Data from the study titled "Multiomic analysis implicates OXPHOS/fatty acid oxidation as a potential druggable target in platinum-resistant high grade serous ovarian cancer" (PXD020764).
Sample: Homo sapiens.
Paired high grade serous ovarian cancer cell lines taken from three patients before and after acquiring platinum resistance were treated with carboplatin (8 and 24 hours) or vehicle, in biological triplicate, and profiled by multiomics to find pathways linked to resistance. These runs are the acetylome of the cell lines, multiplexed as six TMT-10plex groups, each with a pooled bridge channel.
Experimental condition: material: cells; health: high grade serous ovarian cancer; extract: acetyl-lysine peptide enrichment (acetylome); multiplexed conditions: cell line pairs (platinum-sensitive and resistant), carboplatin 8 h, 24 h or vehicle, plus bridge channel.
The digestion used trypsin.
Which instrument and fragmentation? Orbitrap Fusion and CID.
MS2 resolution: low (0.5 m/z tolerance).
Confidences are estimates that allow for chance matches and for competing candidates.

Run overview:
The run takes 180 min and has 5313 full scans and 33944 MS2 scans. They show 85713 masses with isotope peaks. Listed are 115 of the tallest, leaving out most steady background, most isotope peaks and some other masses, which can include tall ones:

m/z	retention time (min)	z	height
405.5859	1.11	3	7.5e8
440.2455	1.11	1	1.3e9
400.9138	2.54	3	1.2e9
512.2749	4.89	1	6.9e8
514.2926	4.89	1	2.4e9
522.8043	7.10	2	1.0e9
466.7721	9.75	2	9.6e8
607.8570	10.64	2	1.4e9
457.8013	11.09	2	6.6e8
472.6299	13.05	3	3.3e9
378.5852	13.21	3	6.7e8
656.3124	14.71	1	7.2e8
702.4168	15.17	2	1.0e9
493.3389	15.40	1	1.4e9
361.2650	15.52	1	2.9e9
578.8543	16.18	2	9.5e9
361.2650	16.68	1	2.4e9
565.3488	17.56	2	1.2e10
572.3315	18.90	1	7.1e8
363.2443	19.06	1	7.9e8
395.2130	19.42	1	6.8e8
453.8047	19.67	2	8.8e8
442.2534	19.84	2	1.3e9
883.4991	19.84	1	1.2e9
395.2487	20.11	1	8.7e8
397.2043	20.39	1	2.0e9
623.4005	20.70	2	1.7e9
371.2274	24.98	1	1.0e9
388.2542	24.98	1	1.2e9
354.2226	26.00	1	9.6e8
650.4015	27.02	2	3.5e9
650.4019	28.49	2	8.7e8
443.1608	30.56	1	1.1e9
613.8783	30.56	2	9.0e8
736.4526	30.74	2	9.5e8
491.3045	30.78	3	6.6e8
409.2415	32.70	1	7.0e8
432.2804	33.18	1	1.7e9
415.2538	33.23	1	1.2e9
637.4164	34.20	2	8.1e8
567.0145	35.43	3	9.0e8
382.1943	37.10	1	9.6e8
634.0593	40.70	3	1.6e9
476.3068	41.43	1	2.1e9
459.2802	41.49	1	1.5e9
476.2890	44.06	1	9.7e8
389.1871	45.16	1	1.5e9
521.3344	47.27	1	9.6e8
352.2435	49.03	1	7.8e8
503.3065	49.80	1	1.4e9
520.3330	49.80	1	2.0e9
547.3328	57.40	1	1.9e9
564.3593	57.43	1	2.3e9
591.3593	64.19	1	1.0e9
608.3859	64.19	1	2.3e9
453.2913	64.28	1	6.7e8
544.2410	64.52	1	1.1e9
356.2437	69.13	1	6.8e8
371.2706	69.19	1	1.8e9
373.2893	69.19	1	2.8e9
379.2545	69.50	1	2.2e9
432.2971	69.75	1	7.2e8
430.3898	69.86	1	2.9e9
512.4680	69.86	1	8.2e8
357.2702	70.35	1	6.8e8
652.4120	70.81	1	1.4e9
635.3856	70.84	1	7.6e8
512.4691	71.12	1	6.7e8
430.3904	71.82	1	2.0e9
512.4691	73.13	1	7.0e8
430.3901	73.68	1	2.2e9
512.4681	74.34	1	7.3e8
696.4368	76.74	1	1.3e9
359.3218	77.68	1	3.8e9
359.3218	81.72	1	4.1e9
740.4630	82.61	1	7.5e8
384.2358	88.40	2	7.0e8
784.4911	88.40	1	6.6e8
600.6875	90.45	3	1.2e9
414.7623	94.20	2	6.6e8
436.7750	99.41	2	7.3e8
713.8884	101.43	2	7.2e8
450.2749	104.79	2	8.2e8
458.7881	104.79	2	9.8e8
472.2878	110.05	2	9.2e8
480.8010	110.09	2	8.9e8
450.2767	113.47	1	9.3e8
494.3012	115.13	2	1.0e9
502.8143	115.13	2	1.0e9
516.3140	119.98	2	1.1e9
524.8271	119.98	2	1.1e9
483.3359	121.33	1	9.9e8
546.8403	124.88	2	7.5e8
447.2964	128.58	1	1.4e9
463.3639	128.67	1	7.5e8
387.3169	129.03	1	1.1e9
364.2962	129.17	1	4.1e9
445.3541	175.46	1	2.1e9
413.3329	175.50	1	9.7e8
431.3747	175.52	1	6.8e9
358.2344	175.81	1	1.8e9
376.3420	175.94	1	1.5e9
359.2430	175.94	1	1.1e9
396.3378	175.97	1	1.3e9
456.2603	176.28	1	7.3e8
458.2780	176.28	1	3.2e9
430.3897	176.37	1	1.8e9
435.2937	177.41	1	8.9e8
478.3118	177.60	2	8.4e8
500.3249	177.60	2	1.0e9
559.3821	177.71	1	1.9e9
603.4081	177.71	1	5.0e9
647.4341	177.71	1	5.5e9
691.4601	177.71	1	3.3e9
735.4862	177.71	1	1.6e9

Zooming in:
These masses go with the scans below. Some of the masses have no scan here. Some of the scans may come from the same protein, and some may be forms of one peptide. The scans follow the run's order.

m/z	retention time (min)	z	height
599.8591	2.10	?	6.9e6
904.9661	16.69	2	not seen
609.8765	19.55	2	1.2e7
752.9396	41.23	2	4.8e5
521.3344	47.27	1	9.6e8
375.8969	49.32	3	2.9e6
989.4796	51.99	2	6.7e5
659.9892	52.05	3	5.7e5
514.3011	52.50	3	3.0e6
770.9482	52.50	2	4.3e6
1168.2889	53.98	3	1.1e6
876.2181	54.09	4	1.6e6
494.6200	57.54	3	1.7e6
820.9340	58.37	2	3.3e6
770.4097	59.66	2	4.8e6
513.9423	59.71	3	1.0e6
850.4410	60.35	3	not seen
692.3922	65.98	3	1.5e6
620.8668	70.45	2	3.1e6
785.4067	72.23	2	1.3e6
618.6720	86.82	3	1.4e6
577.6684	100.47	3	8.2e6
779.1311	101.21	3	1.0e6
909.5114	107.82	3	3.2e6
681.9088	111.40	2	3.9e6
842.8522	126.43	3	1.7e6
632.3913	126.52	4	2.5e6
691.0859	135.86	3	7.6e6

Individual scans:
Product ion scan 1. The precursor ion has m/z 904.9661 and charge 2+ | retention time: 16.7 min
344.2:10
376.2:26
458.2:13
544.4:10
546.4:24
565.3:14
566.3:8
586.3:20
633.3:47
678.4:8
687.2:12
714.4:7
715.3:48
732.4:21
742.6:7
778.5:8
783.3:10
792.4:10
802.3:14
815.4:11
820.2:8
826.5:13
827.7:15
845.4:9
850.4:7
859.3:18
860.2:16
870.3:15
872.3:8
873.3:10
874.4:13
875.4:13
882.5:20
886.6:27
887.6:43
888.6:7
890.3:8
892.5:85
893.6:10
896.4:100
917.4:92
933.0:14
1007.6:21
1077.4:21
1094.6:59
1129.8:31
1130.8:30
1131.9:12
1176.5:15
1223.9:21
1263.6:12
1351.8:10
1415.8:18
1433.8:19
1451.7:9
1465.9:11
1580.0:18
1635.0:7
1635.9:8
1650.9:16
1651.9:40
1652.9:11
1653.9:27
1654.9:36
Labelled peaks: 344.2 (b1+) | 376.2 (y1+) | 458.2 (b2+) | 546.4 (y2+) | 586.3 (b3+) | 633.3 (y3+) | 714.4 (y4-H2O+) | 715.3 (b4+) | 732.4 (y4+) | 802.3 (b5+) | 874.4 (y5-H2O+) | 892.5 (y5+) | 893.6 (y5+ 13C) | 896.4 (precursor-H2O++) | 917.4 (b6+) | 1007.6 (y6+) | 1077.4 (b7+) | 1094.6 (y7+) | 1176.5 (b8+) | 1263.6 (b9+) | 1351.8 (y9+) | 1433.8 (b10+) | 1465.9 (y10+)
Candidate: [TMT6plex]-NNQESDC[Carbamidomethyl]VSK[Acetyl]K[TMT6plex] (99%)
Source protein: Glycerol-3-phosphate phosphatase (PGP, A6NDG6)

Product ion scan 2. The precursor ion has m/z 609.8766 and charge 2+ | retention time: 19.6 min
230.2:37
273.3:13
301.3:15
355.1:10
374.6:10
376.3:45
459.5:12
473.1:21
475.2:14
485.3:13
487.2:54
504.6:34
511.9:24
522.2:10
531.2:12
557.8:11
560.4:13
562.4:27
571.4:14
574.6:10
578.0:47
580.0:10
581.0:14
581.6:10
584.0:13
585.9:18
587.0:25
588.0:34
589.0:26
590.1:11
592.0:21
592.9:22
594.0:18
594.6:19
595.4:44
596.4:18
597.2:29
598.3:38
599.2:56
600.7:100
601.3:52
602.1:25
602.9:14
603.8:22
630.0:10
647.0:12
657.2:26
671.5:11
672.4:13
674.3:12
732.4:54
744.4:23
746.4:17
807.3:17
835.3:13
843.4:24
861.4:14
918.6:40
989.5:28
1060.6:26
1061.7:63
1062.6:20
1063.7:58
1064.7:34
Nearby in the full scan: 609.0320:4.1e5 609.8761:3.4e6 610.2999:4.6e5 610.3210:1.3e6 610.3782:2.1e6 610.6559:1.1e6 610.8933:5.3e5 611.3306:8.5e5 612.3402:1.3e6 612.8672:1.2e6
Labelled peaks: 273.3 (a1+) | 301.3 (b1+) | 376.3 (y1+) | 475.2 (y2+) | 487.2 (b3+) | 562.4 (y3+) | 600.7 (precursor-H2O++) | 657.2 (b4+) | 732.4 (y4+) | 744.4 (b5+) | 843.4 (b6+) | 861.4 (y5+) | 918.6 (y6+)
Candidate: [TMT6plex]-AGEK[Acetyl]SVK[TMT6plex] (99%)
Source protein: Zinc finger CCCH domain-containing protein 18 (ZC3H18, Q86VM9)

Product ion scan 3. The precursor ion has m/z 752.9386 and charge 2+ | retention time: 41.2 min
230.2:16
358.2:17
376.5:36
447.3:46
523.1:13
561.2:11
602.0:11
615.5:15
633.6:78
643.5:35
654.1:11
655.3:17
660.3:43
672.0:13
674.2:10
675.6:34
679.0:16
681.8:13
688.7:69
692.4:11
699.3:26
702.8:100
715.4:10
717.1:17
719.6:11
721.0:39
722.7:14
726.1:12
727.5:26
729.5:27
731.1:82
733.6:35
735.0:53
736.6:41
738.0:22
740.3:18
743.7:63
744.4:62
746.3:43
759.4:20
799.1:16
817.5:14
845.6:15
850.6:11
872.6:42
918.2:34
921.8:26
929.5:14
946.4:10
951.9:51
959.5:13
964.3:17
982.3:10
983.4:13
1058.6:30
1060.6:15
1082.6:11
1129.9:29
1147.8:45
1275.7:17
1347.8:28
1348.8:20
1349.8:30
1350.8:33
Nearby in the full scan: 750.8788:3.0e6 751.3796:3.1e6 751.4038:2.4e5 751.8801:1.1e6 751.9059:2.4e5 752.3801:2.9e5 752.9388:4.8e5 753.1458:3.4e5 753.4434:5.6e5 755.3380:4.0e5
Labelled peaks: 376.5 (y1+) | 675.6 (y3+) | 688.7 (b4+) | 743.7 (precursor-H2O++) | 746.3 (y4+) | 817.5 (y5+) | 946.4 (y6+) | 1129.9 (b8+ or y8-NH3+)
Candidate: [TMT6plex]-ESLEAAK[Acetyl]EK[TMT6plex] (90%)
Source protein: Zinc finger CCCH domain-containing protein 18 (ZC3H18, Q86VM9)

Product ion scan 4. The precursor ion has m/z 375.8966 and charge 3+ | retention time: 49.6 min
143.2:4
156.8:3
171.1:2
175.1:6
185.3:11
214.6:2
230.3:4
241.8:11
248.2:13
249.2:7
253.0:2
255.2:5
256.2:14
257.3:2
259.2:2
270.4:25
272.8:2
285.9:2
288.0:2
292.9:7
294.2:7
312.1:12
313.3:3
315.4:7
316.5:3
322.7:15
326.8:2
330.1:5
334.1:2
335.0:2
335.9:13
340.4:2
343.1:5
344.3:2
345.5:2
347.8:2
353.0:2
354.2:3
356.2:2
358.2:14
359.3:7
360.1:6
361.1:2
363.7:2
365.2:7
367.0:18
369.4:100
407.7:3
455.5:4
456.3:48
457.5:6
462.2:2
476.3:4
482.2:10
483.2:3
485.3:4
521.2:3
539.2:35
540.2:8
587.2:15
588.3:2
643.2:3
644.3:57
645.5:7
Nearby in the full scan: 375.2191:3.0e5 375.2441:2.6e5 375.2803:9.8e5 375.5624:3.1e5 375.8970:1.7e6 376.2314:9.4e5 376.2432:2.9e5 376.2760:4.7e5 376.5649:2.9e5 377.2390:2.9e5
Labelled peaks: 175.1 (y1+) | 185.3 (y3++) | 241.8 (y4++) | 270.4 (y5++) | 312.1 (y2+) | 322.7 (b4++) | 335.9 (y6++) | 456.3 (b2+) | 457.5 (b2+ 13C) | 482.2 (y4+) | 483.2 (y4+ 13C) | 539.2 (y5+) | 540.2 (y5+ 13C) | 587.2 (b3+) | 588.3 (b3+ 13C) | 644.3 (b4+) | 645.5 (b4+ 13C)
Candidate: [TMT6plex]-LIMGIGHR (99%)
Source protein: ATP-citrate synthase (ACLY, P53396)

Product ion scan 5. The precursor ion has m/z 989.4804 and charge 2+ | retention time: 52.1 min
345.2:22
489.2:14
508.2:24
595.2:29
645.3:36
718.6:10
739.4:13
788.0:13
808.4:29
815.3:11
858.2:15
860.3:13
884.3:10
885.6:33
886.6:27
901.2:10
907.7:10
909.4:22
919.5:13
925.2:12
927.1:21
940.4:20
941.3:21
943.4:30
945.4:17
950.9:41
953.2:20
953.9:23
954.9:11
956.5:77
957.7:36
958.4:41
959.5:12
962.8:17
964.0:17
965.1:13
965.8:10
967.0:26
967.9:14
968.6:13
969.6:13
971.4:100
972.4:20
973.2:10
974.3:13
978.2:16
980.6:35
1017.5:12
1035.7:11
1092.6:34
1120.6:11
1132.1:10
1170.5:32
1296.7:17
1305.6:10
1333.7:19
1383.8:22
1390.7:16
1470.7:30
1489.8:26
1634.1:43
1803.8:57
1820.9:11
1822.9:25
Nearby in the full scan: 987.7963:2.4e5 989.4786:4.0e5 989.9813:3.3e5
Labelled peaks: 345.2 (b1+) | 489.2 (y4+) | 508.2 (b2+) | 595.2 (b3+) | 645.3 (y6+) | 739.4 (b5+) | 808.4 (y7+) | 943.4 (b7+) | 980.6 (precursor-H2O++) | 1017.5 (y9-H2O+) | 1035.7 (y9+) | 1092.6 (y10+) | 1170.5 (b9+) | 1296.7 (y12+) | 1305.6 (a10+) | 1333.7 (b10+) | 1383.8 (y13+) | 1390.7 (b11+) | 1470.7 (y14+) | 1489.8 (b12+) | 1803.8 (b15+)
Candidate: [TMT6plex]-DYSSGFGGK[Acetyl]YGVQADR (99%)
Source protein: Src substrate cortactin (CTTN, Q14247)

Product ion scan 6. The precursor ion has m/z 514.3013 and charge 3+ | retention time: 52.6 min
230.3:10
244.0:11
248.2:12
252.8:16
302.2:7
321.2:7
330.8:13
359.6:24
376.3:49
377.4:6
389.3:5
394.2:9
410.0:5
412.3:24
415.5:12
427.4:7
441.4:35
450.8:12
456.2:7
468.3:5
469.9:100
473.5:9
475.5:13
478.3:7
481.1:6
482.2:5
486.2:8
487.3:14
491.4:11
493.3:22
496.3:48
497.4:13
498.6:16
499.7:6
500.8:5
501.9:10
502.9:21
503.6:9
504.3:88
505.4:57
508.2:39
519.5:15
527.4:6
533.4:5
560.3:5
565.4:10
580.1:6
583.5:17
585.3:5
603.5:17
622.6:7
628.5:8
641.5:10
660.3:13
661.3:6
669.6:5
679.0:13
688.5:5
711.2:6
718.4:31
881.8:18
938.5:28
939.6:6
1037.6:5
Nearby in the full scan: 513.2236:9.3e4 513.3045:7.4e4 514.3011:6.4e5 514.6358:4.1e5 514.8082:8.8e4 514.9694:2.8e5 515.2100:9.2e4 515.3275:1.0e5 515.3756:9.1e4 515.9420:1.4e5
Labelled peaks: 252.8 (y2++) | 302.2 (y3++) | 330.8 (y4++) | 359.6 (b5++) | 376.3 (y1+) | 377.4 (y1+ 13C) | 412.3 (y5++) | 441.4 (b6++) | 469.9 (b7++) | 487.3 (y2-NH3+) | 491.4 (b3+) | 504.3 (y2+) | 508.2 (precursor-H2O+++) | 519.5 (b8++) | 583.5 (b9++) | 603.5 (y3+) | 660.3 (y4+) | 661.3 (y4+ 13C) | 718.4 (b5+) | 938.5 (b7+) | 939.6 (b7+ 13C) | 1037.6 (b8+)
Candidate: [TMT6plex]-GFGGK[Acetyl]YGVQK[TMT6plex] (99%)
Source protein: Src substrate cortactin (CTTN, Q14247)

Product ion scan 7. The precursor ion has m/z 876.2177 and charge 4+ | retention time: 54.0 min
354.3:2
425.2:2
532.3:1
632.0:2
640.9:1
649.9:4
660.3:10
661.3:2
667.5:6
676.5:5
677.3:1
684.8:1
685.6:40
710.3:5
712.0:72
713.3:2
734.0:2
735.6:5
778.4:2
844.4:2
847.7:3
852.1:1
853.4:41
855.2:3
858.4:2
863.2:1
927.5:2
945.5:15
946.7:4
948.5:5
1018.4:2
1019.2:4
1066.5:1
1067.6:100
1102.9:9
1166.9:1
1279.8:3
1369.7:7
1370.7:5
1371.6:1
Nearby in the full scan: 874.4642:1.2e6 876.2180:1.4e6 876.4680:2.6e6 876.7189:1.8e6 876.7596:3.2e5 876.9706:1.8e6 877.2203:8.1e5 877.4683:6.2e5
Labelled peaks: 649.9 (b10++) | 660.3 (b4+) | 661.3 (b4+ 13C) | 685.6 (b11++) | 712.0 (y17+++) | 735.6 (y18+++) | 853.4 (y21+++) | 945.5 (b7+) | 946.7 (b7+ 13C) | 948.5 (y24+++) | 1067.6 (y17++) | 1102.9 (y18++) | 1369.7 (b11+) | 1370.7 (b11+ 13C)
Candidate: [TMT6plex]-SSQQPSTPQQAPPGQPQQGTFVAHK[Acetyl]EIK[TMT6plex] (90%)
Source protein: Zinc finger CCCH domain-containing protein 18 (ZC3H18, Q86VM9)

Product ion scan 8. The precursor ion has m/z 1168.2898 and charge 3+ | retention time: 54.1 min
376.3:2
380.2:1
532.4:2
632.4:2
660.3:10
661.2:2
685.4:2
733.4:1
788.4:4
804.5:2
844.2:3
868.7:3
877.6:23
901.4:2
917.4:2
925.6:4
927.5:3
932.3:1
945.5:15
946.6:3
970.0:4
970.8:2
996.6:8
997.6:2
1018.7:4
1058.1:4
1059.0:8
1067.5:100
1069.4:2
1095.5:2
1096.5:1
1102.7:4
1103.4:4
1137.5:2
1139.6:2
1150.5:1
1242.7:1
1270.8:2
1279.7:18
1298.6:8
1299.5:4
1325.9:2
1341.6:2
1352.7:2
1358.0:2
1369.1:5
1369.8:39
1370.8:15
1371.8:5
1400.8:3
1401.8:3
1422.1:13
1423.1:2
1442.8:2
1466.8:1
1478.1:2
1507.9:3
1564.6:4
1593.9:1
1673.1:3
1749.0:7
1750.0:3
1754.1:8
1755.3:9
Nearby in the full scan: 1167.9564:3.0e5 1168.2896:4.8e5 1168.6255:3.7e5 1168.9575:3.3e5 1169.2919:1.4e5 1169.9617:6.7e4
Labelled peaks: 532.4 (b3+) | 660.3 (b4+) | 661.2 (b4+ 13C) | 788.4 (y4+) | 877.6 (y13++) | 925.6 (y5+) | 927.5 (b7-H2O+) | 945.5 (b7+) | 946.6 (b7+ 13C) | 970.0 (y15++) | 996.6 (y6+) | 997.6 (y6+ 13C) | 1018.7 (y16++) | 1058.1 (y17-H2O++) | 1067.5 (y17++) | 1095.5 (y7+) | 1096.5 (y7+ 13C) | 1102.7 (y18++) | 1279.7 (y21++) | 1298.6 (b10+) | 1299.5 (b10+ 13C) | 1369.8 (b11+) | 1370.8 (b11+ 13C) | 1400.8 (y10+) | 1401.8 (y10+ 13C) | 1422.1 (y24++) | 1749.0 (b15+) | 1750.0 (b15+ 13C) | 1754.1 (y13+) | 1755.3 (y13+ 13C)
Candidate: [TMT6plex]-SSQQPSTPQQAPPGQPQQGTFVAHK[Acetyl]EIK[TMT6plex] with an M+1 precursor (95%)
Source protein: Zinc finger CCCH domain-containing protein 18 (ZC3H18, Q86VM9)

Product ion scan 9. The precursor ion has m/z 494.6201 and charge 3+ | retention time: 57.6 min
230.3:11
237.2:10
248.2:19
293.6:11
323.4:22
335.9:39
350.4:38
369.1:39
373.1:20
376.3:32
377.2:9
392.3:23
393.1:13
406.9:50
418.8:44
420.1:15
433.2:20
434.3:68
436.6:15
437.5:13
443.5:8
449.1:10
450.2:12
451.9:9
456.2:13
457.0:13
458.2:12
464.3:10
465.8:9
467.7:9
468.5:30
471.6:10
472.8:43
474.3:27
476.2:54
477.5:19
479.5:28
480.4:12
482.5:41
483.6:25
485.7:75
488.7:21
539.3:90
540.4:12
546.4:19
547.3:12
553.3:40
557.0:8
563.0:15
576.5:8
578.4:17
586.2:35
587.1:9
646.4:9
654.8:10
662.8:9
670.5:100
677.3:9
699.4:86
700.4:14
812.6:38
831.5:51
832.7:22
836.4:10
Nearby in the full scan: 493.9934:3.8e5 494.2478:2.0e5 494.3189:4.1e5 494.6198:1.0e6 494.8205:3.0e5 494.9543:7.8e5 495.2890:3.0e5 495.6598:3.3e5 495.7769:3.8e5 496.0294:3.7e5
Against scan 4, this peptide measures about 356.17 Da heavier. The peaks in common include that scan's y5+ and y6++. Moved by the same mass: scan 4's b2+ to 812.6 (b5+ here).
Labelled peaks: 335.9 (y6++) | 350.4 (b4++) | 369.1 (y3+) | 392.3 (y7++) | 406.9 (b5++) | 449.1 (y8++) | 539.3 (y5+) | 540.4 (y5+ 13C) | 586.2 (b3+ or b9++) | 670.5 (y6+) | 699.4 (b4+) | 700.4 (b4+ 13C) | 812.6 (b5+)
Candidate: [TMT6plex]-EGK[Acetyl]LIMGIGHR (99%)
Source protein: ATP-citrate synthase (ACLY, P53396)

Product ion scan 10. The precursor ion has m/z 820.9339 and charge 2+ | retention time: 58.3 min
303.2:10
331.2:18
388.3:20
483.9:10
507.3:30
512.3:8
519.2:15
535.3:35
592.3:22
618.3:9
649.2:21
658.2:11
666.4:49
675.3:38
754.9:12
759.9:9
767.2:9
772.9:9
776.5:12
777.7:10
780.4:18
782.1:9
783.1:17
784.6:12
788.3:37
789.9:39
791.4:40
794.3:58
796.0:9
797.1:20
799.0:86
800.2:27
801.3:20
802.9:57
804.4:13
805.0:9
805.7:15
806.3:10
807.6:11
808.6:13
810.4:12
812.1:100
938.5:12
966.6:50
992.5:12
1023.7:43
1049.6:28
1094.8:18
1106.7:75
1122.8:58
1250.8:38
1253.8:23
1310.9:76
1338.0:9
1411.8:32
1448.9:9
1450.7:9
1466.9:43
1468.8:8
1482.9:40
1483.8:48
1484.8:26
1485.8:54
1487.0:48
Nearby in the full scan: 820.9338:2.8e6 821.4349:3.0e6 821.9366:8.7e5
Labelled peaks: 303.2 (a1+) | 331.2 (b1+) | 388.3 (b2+) | 483.9 (b7++) | 507.3 (a3+) | 512.3 (b8++) | 519.2 (y4+) | 535.3 (b3+) | 592.3 (b4+) | 675.3 (y6+) | 812.1 (precursor-H2O++) | 966.6 (b7+) | 1023.7 (b8+) | 1049.6 (y9+) | 1094.8 (a9+) | 1106.7 (y10+) | 1122.8 (b9+) | 1250.8 (b10+) | 1253.8 (y11+) | 1310.9 (y12+) | 1448.9 (b12-H2O+) | 1466.9 (b12+)
Candidate: [TMT6plex]-TGFGGK[Acetyl]FGVQSER (99%)
Source protein: Src substrate cortactin (CTTN, Q14247)

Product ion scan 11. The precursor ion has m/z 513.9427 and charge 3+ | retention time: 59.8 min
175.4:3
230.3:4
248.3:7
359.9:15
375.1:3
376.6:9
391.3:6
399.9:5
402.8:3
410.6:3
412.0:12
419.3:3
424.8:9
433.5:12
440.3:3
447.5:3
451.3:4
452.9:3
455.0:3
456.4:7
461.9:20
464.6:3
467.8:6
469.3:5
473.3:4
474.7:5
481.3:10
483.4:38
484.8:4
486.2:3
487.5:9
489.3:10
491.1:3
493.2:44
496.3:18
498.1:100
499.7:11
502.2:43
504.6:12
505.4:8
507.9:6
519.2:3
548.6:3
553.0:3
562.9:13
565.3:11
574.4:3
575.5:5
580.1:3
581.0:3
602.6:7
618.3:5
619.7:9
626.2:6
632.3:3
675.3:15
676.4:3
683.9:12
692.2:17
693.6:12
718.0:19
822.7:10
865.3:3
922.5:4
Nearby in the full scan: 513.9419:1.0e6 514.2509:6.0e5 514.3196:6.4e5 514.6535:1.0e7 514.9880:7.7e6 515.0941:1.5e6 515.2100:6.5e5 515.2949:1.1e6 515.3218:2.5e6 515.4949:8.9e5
Labelled peaks: 359.9 (b5++) | 391.3 (y3+) | 412.0 (y7++) | 433.5 (b6++) | 461.9 (b7++) | 491.1 (b3+) | 502.2 (b8-H2O++ or y4-NH3+) | 519.2 (y4+) | 618.3 (y5+) | 675.3 (y6+) | 676.4 (y6+ 13C) | 865.3 (b6+) | 922.5 (b7+)
Candidate: [TMT6plex]-GFGGK[Acetyl]FGVQTDR (99%)
Source protein: Src substrate cortactin (CTTN, Q14247)

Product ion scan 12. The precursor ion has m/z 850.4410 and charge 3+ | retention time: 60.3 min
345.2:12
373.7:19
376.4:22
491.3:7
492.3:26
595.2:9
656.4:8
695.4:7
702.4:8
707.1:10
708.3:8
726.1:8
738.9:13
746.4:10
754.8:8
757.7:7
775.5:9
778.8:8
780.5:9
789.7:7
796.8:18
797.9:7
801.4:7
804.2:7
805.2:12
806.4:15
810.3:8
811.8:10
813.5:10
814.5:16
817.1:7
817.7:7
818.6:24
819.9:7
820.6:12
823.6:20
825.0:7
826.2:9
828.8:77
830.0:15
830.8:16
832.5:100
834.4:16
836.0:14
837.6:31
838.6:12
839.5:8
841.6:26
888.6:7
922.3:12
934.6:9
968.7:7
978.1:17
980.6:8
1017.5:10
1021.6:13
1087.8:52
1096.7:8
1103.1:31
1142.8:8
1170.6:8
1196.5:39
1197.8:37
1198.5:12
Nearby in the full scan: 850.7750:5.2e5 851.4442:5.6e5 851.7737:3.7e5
Compared with scan 5, this peptide measures about 571.35 Da heavier. The peaks in common include scan 5's b1+, b3+ and b9+.
Labelled peaks: 345.2 (b1+) | 373.7 (y4++) | 376.4 (y1+) | 491.3 (y2+) | 595.2 (b3+) | 746.4 (y4+) | 775.5 (y11++) | 804.2 (y12++) | 823.6 (y13-H2O++) | 832.5 (y13++) | 836.0 (b14-H2O++) | 934.6 (y15++) | 978.1 (y16++) | 980.6 (b16++) | 1087.8 (b18++) | 1103.1 (y18++) | 1170.6 (b9+)
Candidate: [TMT6plex]-DYSSGFGGK[Acetyl]YGVQADRVDK[TMT6plex] (99%)
Source protein: Src substrate cortactin (CTTN, Q14247)

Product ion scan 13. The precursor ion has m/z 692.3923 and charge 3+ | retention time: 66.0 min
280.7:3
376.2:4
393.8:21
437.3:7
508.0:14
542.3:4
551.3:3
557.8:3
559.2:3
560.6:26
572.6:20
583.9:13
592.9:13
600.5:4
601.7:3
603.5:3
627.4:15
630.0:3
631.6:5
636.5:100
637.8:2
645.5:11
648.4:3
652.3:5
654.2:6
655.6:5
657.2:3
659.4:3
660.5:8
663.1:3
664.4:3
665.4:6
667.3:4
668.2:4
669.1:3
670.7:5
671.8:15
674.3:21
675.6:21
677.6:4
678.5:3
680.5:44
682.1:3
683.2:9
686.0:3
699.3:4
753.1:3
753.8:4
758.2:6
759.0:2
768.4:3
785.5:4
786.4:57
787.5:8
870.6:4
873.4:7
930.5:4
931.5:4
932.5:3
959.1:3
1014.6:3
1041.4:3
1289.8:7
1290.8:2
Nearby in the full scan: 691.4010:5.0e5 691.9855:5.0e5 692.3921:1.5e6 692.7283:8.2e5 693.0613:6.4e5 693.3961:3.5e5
Labelled peaks: 376.2 (y1+) | 393.8 (b5++ or y5++) | 508.0 (b7++) | 551.3 (b8++) | 560.6 (y3+) | 592.9 (b9-H2O++) | 636.5 (b10-H2O++ or y10-H2O++) | 645.5 (y10++ or b10++) | 786.4 (y5+ or b5+) | 873.4 (y6+) | 1014.6 (b7+)
Candidate: [TMT6plex]-SVLK[Acetyl]SVESTSPEPSK[TMT6plex] (99%)
Source protein: Protein SON (SON, P18583)

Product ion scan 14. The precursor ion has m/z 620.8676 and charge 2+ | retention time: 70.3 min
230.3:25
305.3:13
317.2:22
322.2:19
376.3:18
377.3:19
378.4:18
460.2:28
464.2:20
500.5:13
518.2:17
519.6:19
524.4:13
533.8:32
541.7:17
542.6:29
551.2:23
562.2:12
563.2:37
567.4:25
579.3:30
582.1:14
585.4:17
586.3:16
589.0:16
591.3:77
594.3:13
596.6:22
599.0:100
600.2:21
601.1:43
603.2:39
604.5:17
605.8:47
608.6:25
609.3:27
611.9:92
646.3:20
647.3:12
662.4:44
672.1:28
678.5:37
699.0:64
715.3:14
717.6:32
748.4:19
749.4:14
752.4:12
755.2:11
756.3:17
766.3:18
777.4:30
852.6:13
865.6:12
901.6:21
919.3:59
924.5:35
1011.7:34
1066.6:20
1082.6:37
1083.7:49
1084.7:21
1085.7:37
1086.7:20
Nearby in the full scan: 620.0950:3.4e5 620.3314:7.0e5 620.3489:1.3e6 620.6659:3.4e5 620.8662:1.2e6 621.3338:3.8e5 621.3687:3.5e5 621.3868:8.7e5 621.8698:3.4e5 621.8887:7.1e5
Labelled peaks: 317.2 (b1+) | 322.2 (y2+) | 464.2 (b2+) | 533.8 (b7++) | 562.2 (y4-NH3+) | 563.2 (b3+) | 579.3 (y4+) | 611.9 (precursor-H2O++) | 662.4 (b4+) | 678.5 (y5+) | 777.4 (y6+) | 901.6 (b6-H2O+) | 924.5 (y7+) | 1066.6 (b7+)
Candidate: [TMT6plex]-SFVVSK[Acetyl]FR (99%)
Source protein: Protein SON (SON, P18583)

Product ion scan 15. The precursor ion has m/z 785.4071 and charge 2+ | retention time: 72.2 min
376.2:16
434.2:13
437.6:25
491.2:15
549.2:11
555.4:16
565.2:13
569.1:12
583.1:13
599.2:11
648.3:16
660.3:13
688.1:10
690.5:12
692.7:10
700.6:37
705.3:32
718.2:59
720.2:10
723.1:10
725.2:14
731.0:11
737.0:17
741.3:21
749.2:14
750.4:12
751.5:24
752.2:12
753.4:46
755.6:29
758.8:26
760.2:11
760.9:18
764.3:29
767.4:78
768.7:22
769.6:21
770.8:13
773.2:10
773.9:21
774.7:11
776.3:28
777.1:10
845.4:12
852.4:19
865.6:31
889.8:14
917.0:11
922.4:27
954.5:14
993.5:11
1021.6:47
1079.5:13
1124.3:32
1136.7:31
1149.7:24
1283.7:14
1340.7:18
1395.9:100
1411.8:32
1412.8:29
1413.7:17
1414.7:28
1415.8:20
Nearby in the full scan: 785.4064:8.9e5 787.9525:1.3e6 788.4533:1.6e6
Labelled peaks: 434.2 (b2+) | 491.2 (b3+) | 549.2 (y4+) | 569.1 (y10++) | 648.3 (y5+) | 690.5 (a5+) | 700.6 (b5-H2O+) | 705.3 (y6+) | 718.2 (b5+) | 852.4 (y7+) | 865.6 (b6+) | 922.4 (b7+) | 1021.6 (b8+) | 1079.5 (y9+) | 1136.7 (y10+) | 1149.7 (b9+) | 1283.7 (y11+) | 1395.9 (b11+)
Candidate: [TMT6plex]-GFGGK[Acetyl]FGVQMDR (99%)
Source protein: Src substrate cortactin (CTTN, Q14247)

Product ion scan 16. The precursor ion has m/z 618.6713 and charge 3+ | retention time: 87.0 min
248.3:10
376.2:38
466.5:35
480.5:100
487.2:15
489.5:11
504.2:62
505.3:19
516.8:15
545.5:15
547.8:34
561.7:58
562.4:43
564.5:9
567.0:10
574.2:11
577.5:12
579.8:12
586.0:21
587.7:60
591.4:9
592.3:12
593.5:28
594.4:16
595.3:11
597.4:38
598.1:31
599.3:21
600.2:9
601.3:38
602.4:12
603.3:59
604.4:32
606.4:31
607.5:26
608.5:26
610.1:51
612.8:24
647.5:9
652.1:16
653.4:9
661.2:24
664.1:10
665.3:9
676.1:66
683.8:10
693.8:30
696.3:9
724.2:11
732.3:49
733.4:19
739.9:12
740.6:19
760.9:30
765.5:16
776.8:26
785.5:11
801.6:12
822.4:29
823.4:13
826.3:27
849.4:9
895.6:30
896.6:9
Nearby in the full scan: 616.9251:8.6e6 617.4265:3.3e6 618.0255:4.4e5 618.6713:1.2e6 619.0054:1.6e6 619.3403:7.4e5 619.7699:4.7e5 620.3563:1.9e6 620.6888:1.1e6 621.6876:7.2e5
Labelled peaks: 376.2 (y1+) | 480.5 (b7++) | 487.2 (b3-H2O+ or y2-NH3+) | 504.2 (y2+) | 516.8 (y6++) | 545.5 (y7++) | 561.7 (b8++) | 612.8 (precursor-H2O+++) | 676.1 (b10++) | 732.3 (y4+) | 733.4 (y4+ 13C) | 739.9 (b11++) | 765.5 (b5+) | 822.4 (b6+) | 823.4 (b6+ 13C) | 895.6 (y5+) | 896.6 (y5+ 13C)
Candidate: [TMT6plex]-SMGFIGHYLDQK[TMT6plex] (95%)
Source protein: ATP-citrate synthase (ACLY, P53396)

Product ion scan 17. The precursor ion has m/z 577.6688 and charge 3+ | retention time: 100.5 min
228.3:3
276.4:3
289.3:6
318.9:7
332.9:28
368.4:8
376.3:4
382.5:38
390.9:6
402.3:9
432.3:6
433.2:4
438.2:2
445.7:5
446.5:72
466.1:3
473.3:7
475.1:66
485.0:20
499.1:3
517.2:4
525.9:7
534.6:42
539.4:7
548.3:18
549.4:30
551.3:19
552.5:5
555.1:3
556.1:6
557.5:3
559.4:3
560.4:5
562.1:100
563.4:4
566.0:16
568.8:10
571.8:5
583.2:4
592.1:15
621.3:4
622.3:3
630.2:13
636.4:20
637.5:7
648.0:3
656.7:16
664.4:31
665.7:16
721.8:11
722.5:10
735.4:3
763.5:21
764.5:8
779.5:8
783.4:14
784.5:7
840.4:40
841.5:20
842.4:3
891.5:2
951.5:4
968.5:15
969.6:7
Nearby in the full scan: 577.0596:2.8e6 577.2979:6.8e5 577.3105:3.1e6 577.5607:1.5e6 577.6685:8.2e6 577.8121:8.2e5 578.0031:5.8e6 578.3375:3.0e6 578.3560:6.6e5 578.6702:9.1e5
Labelled peaks: 289.3 (y2+) | 332.9 (b4++) | 382.5 (b5++) | 402.3 (y3+) | 438.2 (b2+) | 446.5 (b6++) | 475.1 (b7++) | 485.0 (y8++) | 534.6 (y9++) | 548.3 (b8++) | 549.4 (y4+) | 551.3 (b3+) | 552.5 (b3+ 13C) | 592.1 (b9++) | 636.4 (y5+) | 637.5 (y5+ 13C) | 664.4 (b4+) | 665.7 (b10++) | 721.8 (b11++) | 763.5 (b5+) | 764.5 (b5+ 13C) | 783.4 (y6+) | 784.5 (y6+ 13C) | 840.4 (y7+) | 841.5 (y7+ 13C) | 891.5 (b6+) | 951.5 (y8-NH3+) | 968.5 (y8+) | 969.6 (y8+ 13C)
Candidate: [TMT6plex]-HALIVQGFSFLNR (99%)
Source protein: General transcription factor 3C polypeptide 3 (GTF3C3, Q9Y5Q9)

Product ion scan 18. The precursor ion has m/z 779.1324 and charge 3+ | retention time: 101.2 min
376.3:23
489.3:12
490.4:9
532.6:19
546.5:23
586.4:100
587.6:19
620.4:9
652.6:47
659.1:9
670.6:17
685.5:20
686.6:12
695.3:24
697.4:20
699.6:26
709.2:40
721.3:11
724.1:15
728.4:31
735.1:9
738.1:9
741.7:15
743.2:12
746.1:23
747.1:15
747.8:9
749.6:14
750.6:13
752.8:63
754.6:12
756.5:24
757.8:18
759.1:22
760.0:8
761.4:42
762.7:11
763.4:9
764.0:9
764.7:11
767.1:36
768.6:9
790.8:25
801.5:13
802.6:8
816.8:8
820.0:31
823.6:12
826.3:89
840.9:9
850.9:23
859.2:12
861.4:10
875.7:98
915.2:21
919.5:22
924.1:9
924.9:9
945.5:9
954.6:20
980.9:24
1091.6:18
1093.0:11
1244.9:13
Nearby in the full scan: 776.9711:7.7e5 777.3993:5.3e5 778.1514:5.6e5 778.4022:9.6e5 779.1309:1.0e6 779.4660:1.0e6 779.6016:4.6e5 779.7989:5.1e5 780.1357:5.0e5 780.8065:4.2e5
Labelled peaks: 376.3 (y1+) | 489.3 (y2+) | 546.5 (b7++) | 586.4 (y3+) | 587.6 (y3+ 13C) | 652.6 (b9++) | 685.5 (y4+) | 686.6 (y4+ 13C) | 709.2 (b10++) | 756.5 (y5+) | 826.3 (b12++) | 875.7 (b13++) | 915.2 (b14-H2O++) | 919.5 (y6+) | 954.6 (b6+) | 980.9 (b15++) | 1091.6 (b7+) | 1244.9 (y9+)
Candidate: [TMT6plex]-IEIAQK[Acetyl]HPDIYAVPIK[TMT6plex] (99%)
Source protein: Tight junction protein 2 (TJP2, Q9UDY2)

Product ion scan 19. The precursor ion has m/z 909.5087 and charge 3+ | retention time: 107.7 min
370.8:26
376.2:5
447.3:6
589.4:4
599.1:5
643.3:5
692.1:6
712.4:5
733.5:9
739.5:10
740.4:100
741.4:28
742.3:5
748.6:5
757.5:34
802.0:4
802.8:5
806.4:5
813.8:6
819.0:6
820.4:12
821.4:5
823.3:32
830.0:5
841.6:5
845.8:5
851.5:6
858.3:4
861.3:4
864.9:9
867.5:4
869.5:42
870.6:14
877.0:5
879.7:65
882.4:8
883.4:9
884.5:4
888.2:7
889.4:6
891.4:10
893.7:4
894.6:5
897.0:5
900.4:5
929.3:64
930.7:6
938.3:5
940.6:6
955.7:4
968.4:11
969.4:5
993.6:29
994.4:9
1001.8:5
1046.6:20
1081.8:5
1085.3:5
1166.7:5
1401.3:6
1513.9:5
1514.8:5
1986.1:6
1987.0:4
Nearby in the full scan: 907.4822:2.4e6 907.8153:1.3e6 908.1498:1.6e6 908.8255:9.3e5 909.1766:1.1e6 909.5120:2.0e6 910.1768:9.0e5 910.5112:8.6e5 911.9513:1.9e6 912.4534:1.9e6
Labelled peaks: 370.8 (y5++) | 376.2 (y1+) | 447.3 (y2+) | 643.3 (y4+) | 733.5 (b5+) | 739.5 (y11-H2O++) | 740.4 (y5+) | 741.4 (y5+ 13C) | 757.5 (b12++) | 813.8 (b13-H2O++) | 820.4 (b6+) | 821.4 (b6+ 13C) | 823.3 (b13++) | 851.5 (y6-H2O+) | 869.5 (y6+) | 870.6 (y6+ 13C) | 879.7 (b14++) | 929.3 (b15++) | 968.4 (y7+) | 969.4 (y7+ 13C) | 993.6 (b16++) | 1046.6 (b8+) | 1166.7 (b20-H2O++) | 1513.9 (b12+) | 1514.8 (b12+ 13C) | 1986.1 (b16+) | 1987.0 (b16+ 13C)
Candidate: [TMT6plex]-SVESTSPEPSK[Acetyl]IMLVEPPVAK[TMT6plex] with an M+1 precursor (99%)
Source protein: Protein SON (SON, P18583)

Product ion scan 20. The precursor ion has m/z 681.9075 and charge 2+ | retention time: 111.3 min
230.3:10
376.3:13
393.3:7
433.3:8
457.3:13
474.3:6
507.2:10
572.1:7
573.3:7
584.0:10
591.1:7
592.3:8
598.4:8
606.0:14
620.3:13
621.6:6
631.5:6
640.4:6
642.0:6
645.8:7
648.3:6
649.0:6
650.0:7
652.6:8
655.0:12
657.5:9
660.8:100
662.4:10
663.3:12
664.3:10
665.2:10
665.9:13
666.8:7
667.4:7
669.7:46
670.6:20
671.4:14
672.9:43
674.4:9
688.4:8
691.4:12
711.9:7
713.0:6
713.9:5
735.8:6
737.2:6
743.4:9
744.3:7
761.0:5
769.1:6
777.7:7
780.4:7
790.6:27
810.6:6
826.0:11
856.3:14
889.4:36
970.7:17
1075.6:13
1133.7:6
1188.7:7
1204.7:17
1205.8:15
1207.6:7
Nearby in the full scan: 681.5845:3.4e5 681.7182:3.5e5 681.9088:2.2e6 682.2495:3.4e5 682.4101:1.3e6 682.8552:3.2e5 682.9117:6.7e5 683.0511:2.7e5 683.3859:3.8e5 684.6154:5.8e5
Labelled peaks: 393.3 (b1+) | 457.3 (y3-NH3+) | 474.3 (y3+) | 507.2 (b2+) | 592.3 (a3+) | 620.3 (b3+) | 672.9 (precursor-H2O++) | 674.4 (b4-NH3+) | 691.4 (b4+) | 743.4 (y6+) | 790.6 (b5+) | 889.4 (b6+) | 970.7 (y8+) | 1075.6 (b7+) | 1188.7 (b8+)
Candidate: [TMT6plex]-YNLAVVWLR (99%)
Source protein: General transcription factor 3C polypeptide 3 (GTF3C3, Q9Y5Q9)

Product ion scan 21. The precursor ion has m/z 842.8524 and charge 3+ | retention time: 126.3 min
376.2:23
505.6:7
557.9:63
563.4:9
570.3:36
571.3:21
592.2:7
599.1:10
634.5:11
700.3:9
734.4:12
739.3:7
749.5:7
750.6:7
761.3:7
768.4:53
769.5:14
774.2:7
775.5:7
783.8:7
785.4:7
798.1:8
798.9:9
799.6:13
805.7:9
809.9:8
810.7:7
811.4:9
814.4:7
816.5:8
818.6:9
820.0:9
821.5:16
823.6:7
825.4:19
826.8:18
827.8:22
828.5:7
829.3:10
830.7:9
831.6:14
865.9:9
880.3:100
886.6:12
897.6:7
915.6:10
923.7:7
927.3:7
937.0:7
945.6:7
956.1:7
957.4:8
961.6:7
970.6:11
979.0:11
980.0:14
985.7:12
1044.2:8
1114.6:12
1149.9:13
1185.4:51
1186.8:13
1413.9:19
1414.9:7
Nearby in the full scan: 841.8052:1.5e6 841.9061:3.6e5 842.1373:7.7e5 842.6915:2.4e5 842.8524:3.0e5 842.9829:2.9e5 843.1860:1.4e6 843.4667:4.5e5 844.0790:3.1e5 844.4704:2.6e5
Labelled peaks: 376.2 (y1+) | 563.4 (y6++) | 570.3 (y3+) | 599.1 (y7++) | 634.5 (y8++) | 734.4 (b4+) | 768.4 (y5+) | 769.5 (y5+ 13C) | 783.8 (y11++) | 880.3 (b12++) | 961.6 (b6+) | 979.0 (b14++) | 1044.2 (y15++)
Candidate: [TMT6plex]-PIFFNLNIAAAK[TMT6plex]PTPPK[TMT6plex] (99%)
Source protein: Protein SON (SON, P18583)

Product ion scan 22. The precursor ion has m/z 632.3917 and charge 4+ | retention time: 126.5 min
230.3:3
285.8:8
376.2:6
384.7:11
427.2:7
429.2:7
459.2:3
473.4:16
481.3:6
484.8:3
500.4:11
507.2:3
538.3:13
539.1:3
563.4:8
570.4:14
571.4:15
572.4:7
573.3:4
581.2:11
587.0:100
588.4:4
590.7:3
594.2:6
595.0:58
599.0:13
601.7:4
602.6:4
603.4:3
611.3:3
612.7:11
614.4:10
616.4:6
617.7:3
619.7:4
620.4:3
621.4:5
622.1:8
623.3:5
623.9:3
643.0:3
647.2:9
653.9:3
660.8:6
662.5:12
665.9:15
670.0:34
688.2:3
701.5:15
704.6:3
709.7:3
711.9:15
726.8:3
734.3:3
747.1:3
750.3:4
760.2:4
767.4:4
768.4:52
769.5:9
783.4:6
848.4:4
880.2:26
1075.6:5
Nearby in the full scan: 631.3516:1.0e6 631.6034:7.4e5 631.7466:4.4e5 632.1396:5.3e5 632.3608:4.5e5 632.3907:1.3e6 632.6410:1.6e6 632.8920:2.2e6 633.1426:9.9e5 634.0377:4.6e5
Same neutral mass as scan 21, in a different charge state and at about the same time. The peaks in common include that scan's b12++, y1+, y3+, y5+ and y7++.
Labelled peaks: 376.2 (y1+) | 384.7 (y5++) | 473.4 (y2+) | 538.3 (b7++) | 570.4 (y3+) | 595.0 (b8++) | 599.0 (y7++) | 665.9 (b10++) | 670.0 (y9++) | 701.5 (b11++) | 768.4 (y5+) | 769.5 (y5+ 13C) | 848.4 (b5+) | 880.2 (b12++) | 1075.6 (b7+)
Candidate: [TMT6plex]-PIFFNLNIAAAK[TMT6plex]PTPPK[TMT6plex] (99%)
Source protein: Protein SON (SON, P18583)

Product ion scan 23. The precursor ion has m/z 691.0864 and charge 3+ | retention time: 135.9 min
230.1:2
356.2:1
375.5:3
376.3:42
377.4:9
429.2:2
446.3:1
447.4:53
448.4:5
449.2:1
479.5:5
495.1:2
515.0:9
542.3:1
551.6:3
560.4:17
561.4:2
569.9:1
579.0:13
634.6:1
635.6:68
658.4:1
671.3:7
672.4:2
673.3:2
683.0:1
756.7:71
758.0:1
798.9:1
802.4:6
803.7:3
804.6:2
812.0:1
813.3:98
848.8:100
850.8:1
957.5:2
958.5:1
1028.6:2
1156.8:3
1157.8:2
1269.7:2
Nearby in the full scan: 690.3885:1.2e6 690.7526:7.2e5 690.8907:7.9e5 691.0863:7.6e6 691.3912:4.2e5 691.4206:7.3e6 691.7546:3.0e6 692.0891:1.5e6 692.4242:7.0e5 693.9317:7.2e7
Labelled peaks: 376.3 (y1+) | 377.4 (y1+ 13C) | 447.4 (y2+) | 448.4 (y2+ 13C) | 479.5 (b6++) | 515.0 (b7++) | 560.4 (y3+) | 561.4 (y3+ 13C) | 579.0 (b8++) | 635.6 (b9++) | 671.3 (y4-H2O+) | 756.7 (b11++) | 802.4 (y5+) | 813.3 (b12++) | 848.8 (b13++) | 957.5 (b6+) | 958.5 (b6+ 13C) | 1028.6 (b7+) | 1156.8 (b8+) | 1157.8 (b8+ 13C) | 1269.7 (b9+)
Candidate: [TMT6plex]-LTDLDK[Acetyl]AQLLEIAK[TMT6plex] (98%)
Source protein: Protein SON (SON, P18583)

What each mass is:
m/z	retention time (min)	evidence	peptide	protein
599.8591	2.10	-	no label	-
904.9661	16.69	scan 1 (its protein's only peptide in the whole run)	[TMT6plex]-NNQESDC[Carbamidomethyl]VSK[Acetyl]K[TMT6plex]	PGP (rests on one peptide)
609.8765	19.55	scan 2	[TMT6plex]-AGEK[Acetyl]SVK[TMT6plex]	ZC3H18
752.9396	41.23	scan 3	[TMT6plex]-ESLEAAK[Acetyl]EK[TMT6plex]	ZC3H18
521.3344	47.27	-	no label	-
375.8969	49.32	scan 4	[TMT6plex]-LIMGIGHR	ACLY
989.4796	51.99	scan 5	[TMT6plex]-DYSSGFGGK[Acetyl]YGVQADR	CTTN
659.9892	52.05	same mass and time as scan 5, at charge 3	[TMT6plex]-DYSSGFGGK[Acetyl]YGVQADR	CTTN
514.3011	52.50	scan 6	[TMT6plex]-GFGGK[Acetyl]YGVQK[TMT6plex]	CTTN
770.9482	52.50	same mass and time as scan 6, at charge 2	[TMT6plex]-GFGGK[Acetyl]YGVQK[TMT6plex]	CTTN
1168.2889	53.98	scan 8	[TMT6plex]-SSQQPSTPQQAPPGQPQQGTFVAHK[Acetyl]EIK[TMT6plex] with an M+1 precursor	ZC3H18
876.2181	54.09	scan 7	[TMT6plex]-SSQQPSTPQQAPPGQPQQGTFVAHK[Acetyl]EIK[TMT6plex]	ZC3H18
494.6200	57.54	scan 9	[TMT6plex]-EGK[Acetyl]LIMGIGHR	ACLY
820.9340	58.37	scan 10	[TMT6plex]-TGFGGK[Acetyl]FGVQSER	CTTN
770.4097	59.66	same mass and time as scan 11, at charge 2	[TMT6plex]-GFGGK[Acetyl]FGVQTDR	CTTN
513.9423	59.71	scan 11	[TMT6plex]-GFGGK[Acetyl]FGVQTDR	CTTN
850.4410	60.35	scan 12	[TMT6plex]-DYSSGFGGK[Acetyl]YGVQADRVDK[TMT6plex]	CTTN
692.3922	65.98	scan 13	[TMT6plex]-SVLK[Acetyl]SVESTSPEPSK[TMT6plex]	SON
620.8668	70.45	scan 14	[TMT6plex]-SFVVSK[Acetyl]FR	SON
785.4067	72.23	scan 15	[TMT6plex]-GFGGK[Acetyl]FGVQMDR	CTTN
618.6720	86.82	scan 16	[TMT6plex]-SMGFIGHYLDQK[TMT6plex]	ACLY
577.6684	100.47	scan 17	[TMT6plex]-HALIVQGFSFLNR	GTF3C3
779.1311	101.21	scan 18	[TMT6plex]-IEIAQK[Acetyl]HPDIYAVPIK[TMT6plex]	TJP2
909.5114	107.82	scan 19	[TMT6plex]-SVESTSPEPSK[Acetyl]IMLVEPPVAK[TMT6plex] with an M+1 precursor	SON
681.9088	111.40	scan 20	[TMT6plex]-YNLAVVWLR	GTF3C3
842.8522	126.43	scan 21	[TMT6plex]-PIFFNLNIAAAK[TMT6plex]PTPPK[TMT6plex]	SON
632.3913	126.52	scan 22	[TMT6plex]-PIFFNLNIAAAK[TMT6plex]PTPPK[TMT6plex]	SON
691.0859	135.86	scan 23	[TMT6plex]-LTDLDK[Acetyl]AQLLEIAK[TMT6plex]	SON

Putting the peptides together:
- Scans 2, 3, 7 and 8: 3 peptides of Zinc finger CCCH domain-containing protein 18 (ZC3H18, Q86VM9). These scans cover residues 178-186, 632-638 and 790-817 of its 953 residues.
- Scans 4, 9 and 16: 3 peptides of ATP-citrate synthase (ACLY, P53396). These scans cover residues 966-976 and 1066-1077 of its 1101 residues.
- Scans 5, 6, 10, 11, 12 and 15: 6 peptides of Src substrate cortactin (CTTN, Q14247). These scans cover residues 120-131, 153-171, 231-242, 267-279 and 305-314 of its 550 residues.
- Scans 13, 14, 19, 21, 22 and 23: 5 peptides of Protein SON (SON, P18583). These scans cover residues 11-18, 274-298, 2050-2063 and 2150-2166 of its 2426 residues.
- Scans 17 and 20: 2 peptides of General transcription factor 3C polypeptide 3 (GTF3C3, Q9Y5Q9). These scans cover residues 453-461 and 790-802 of its 886 residues.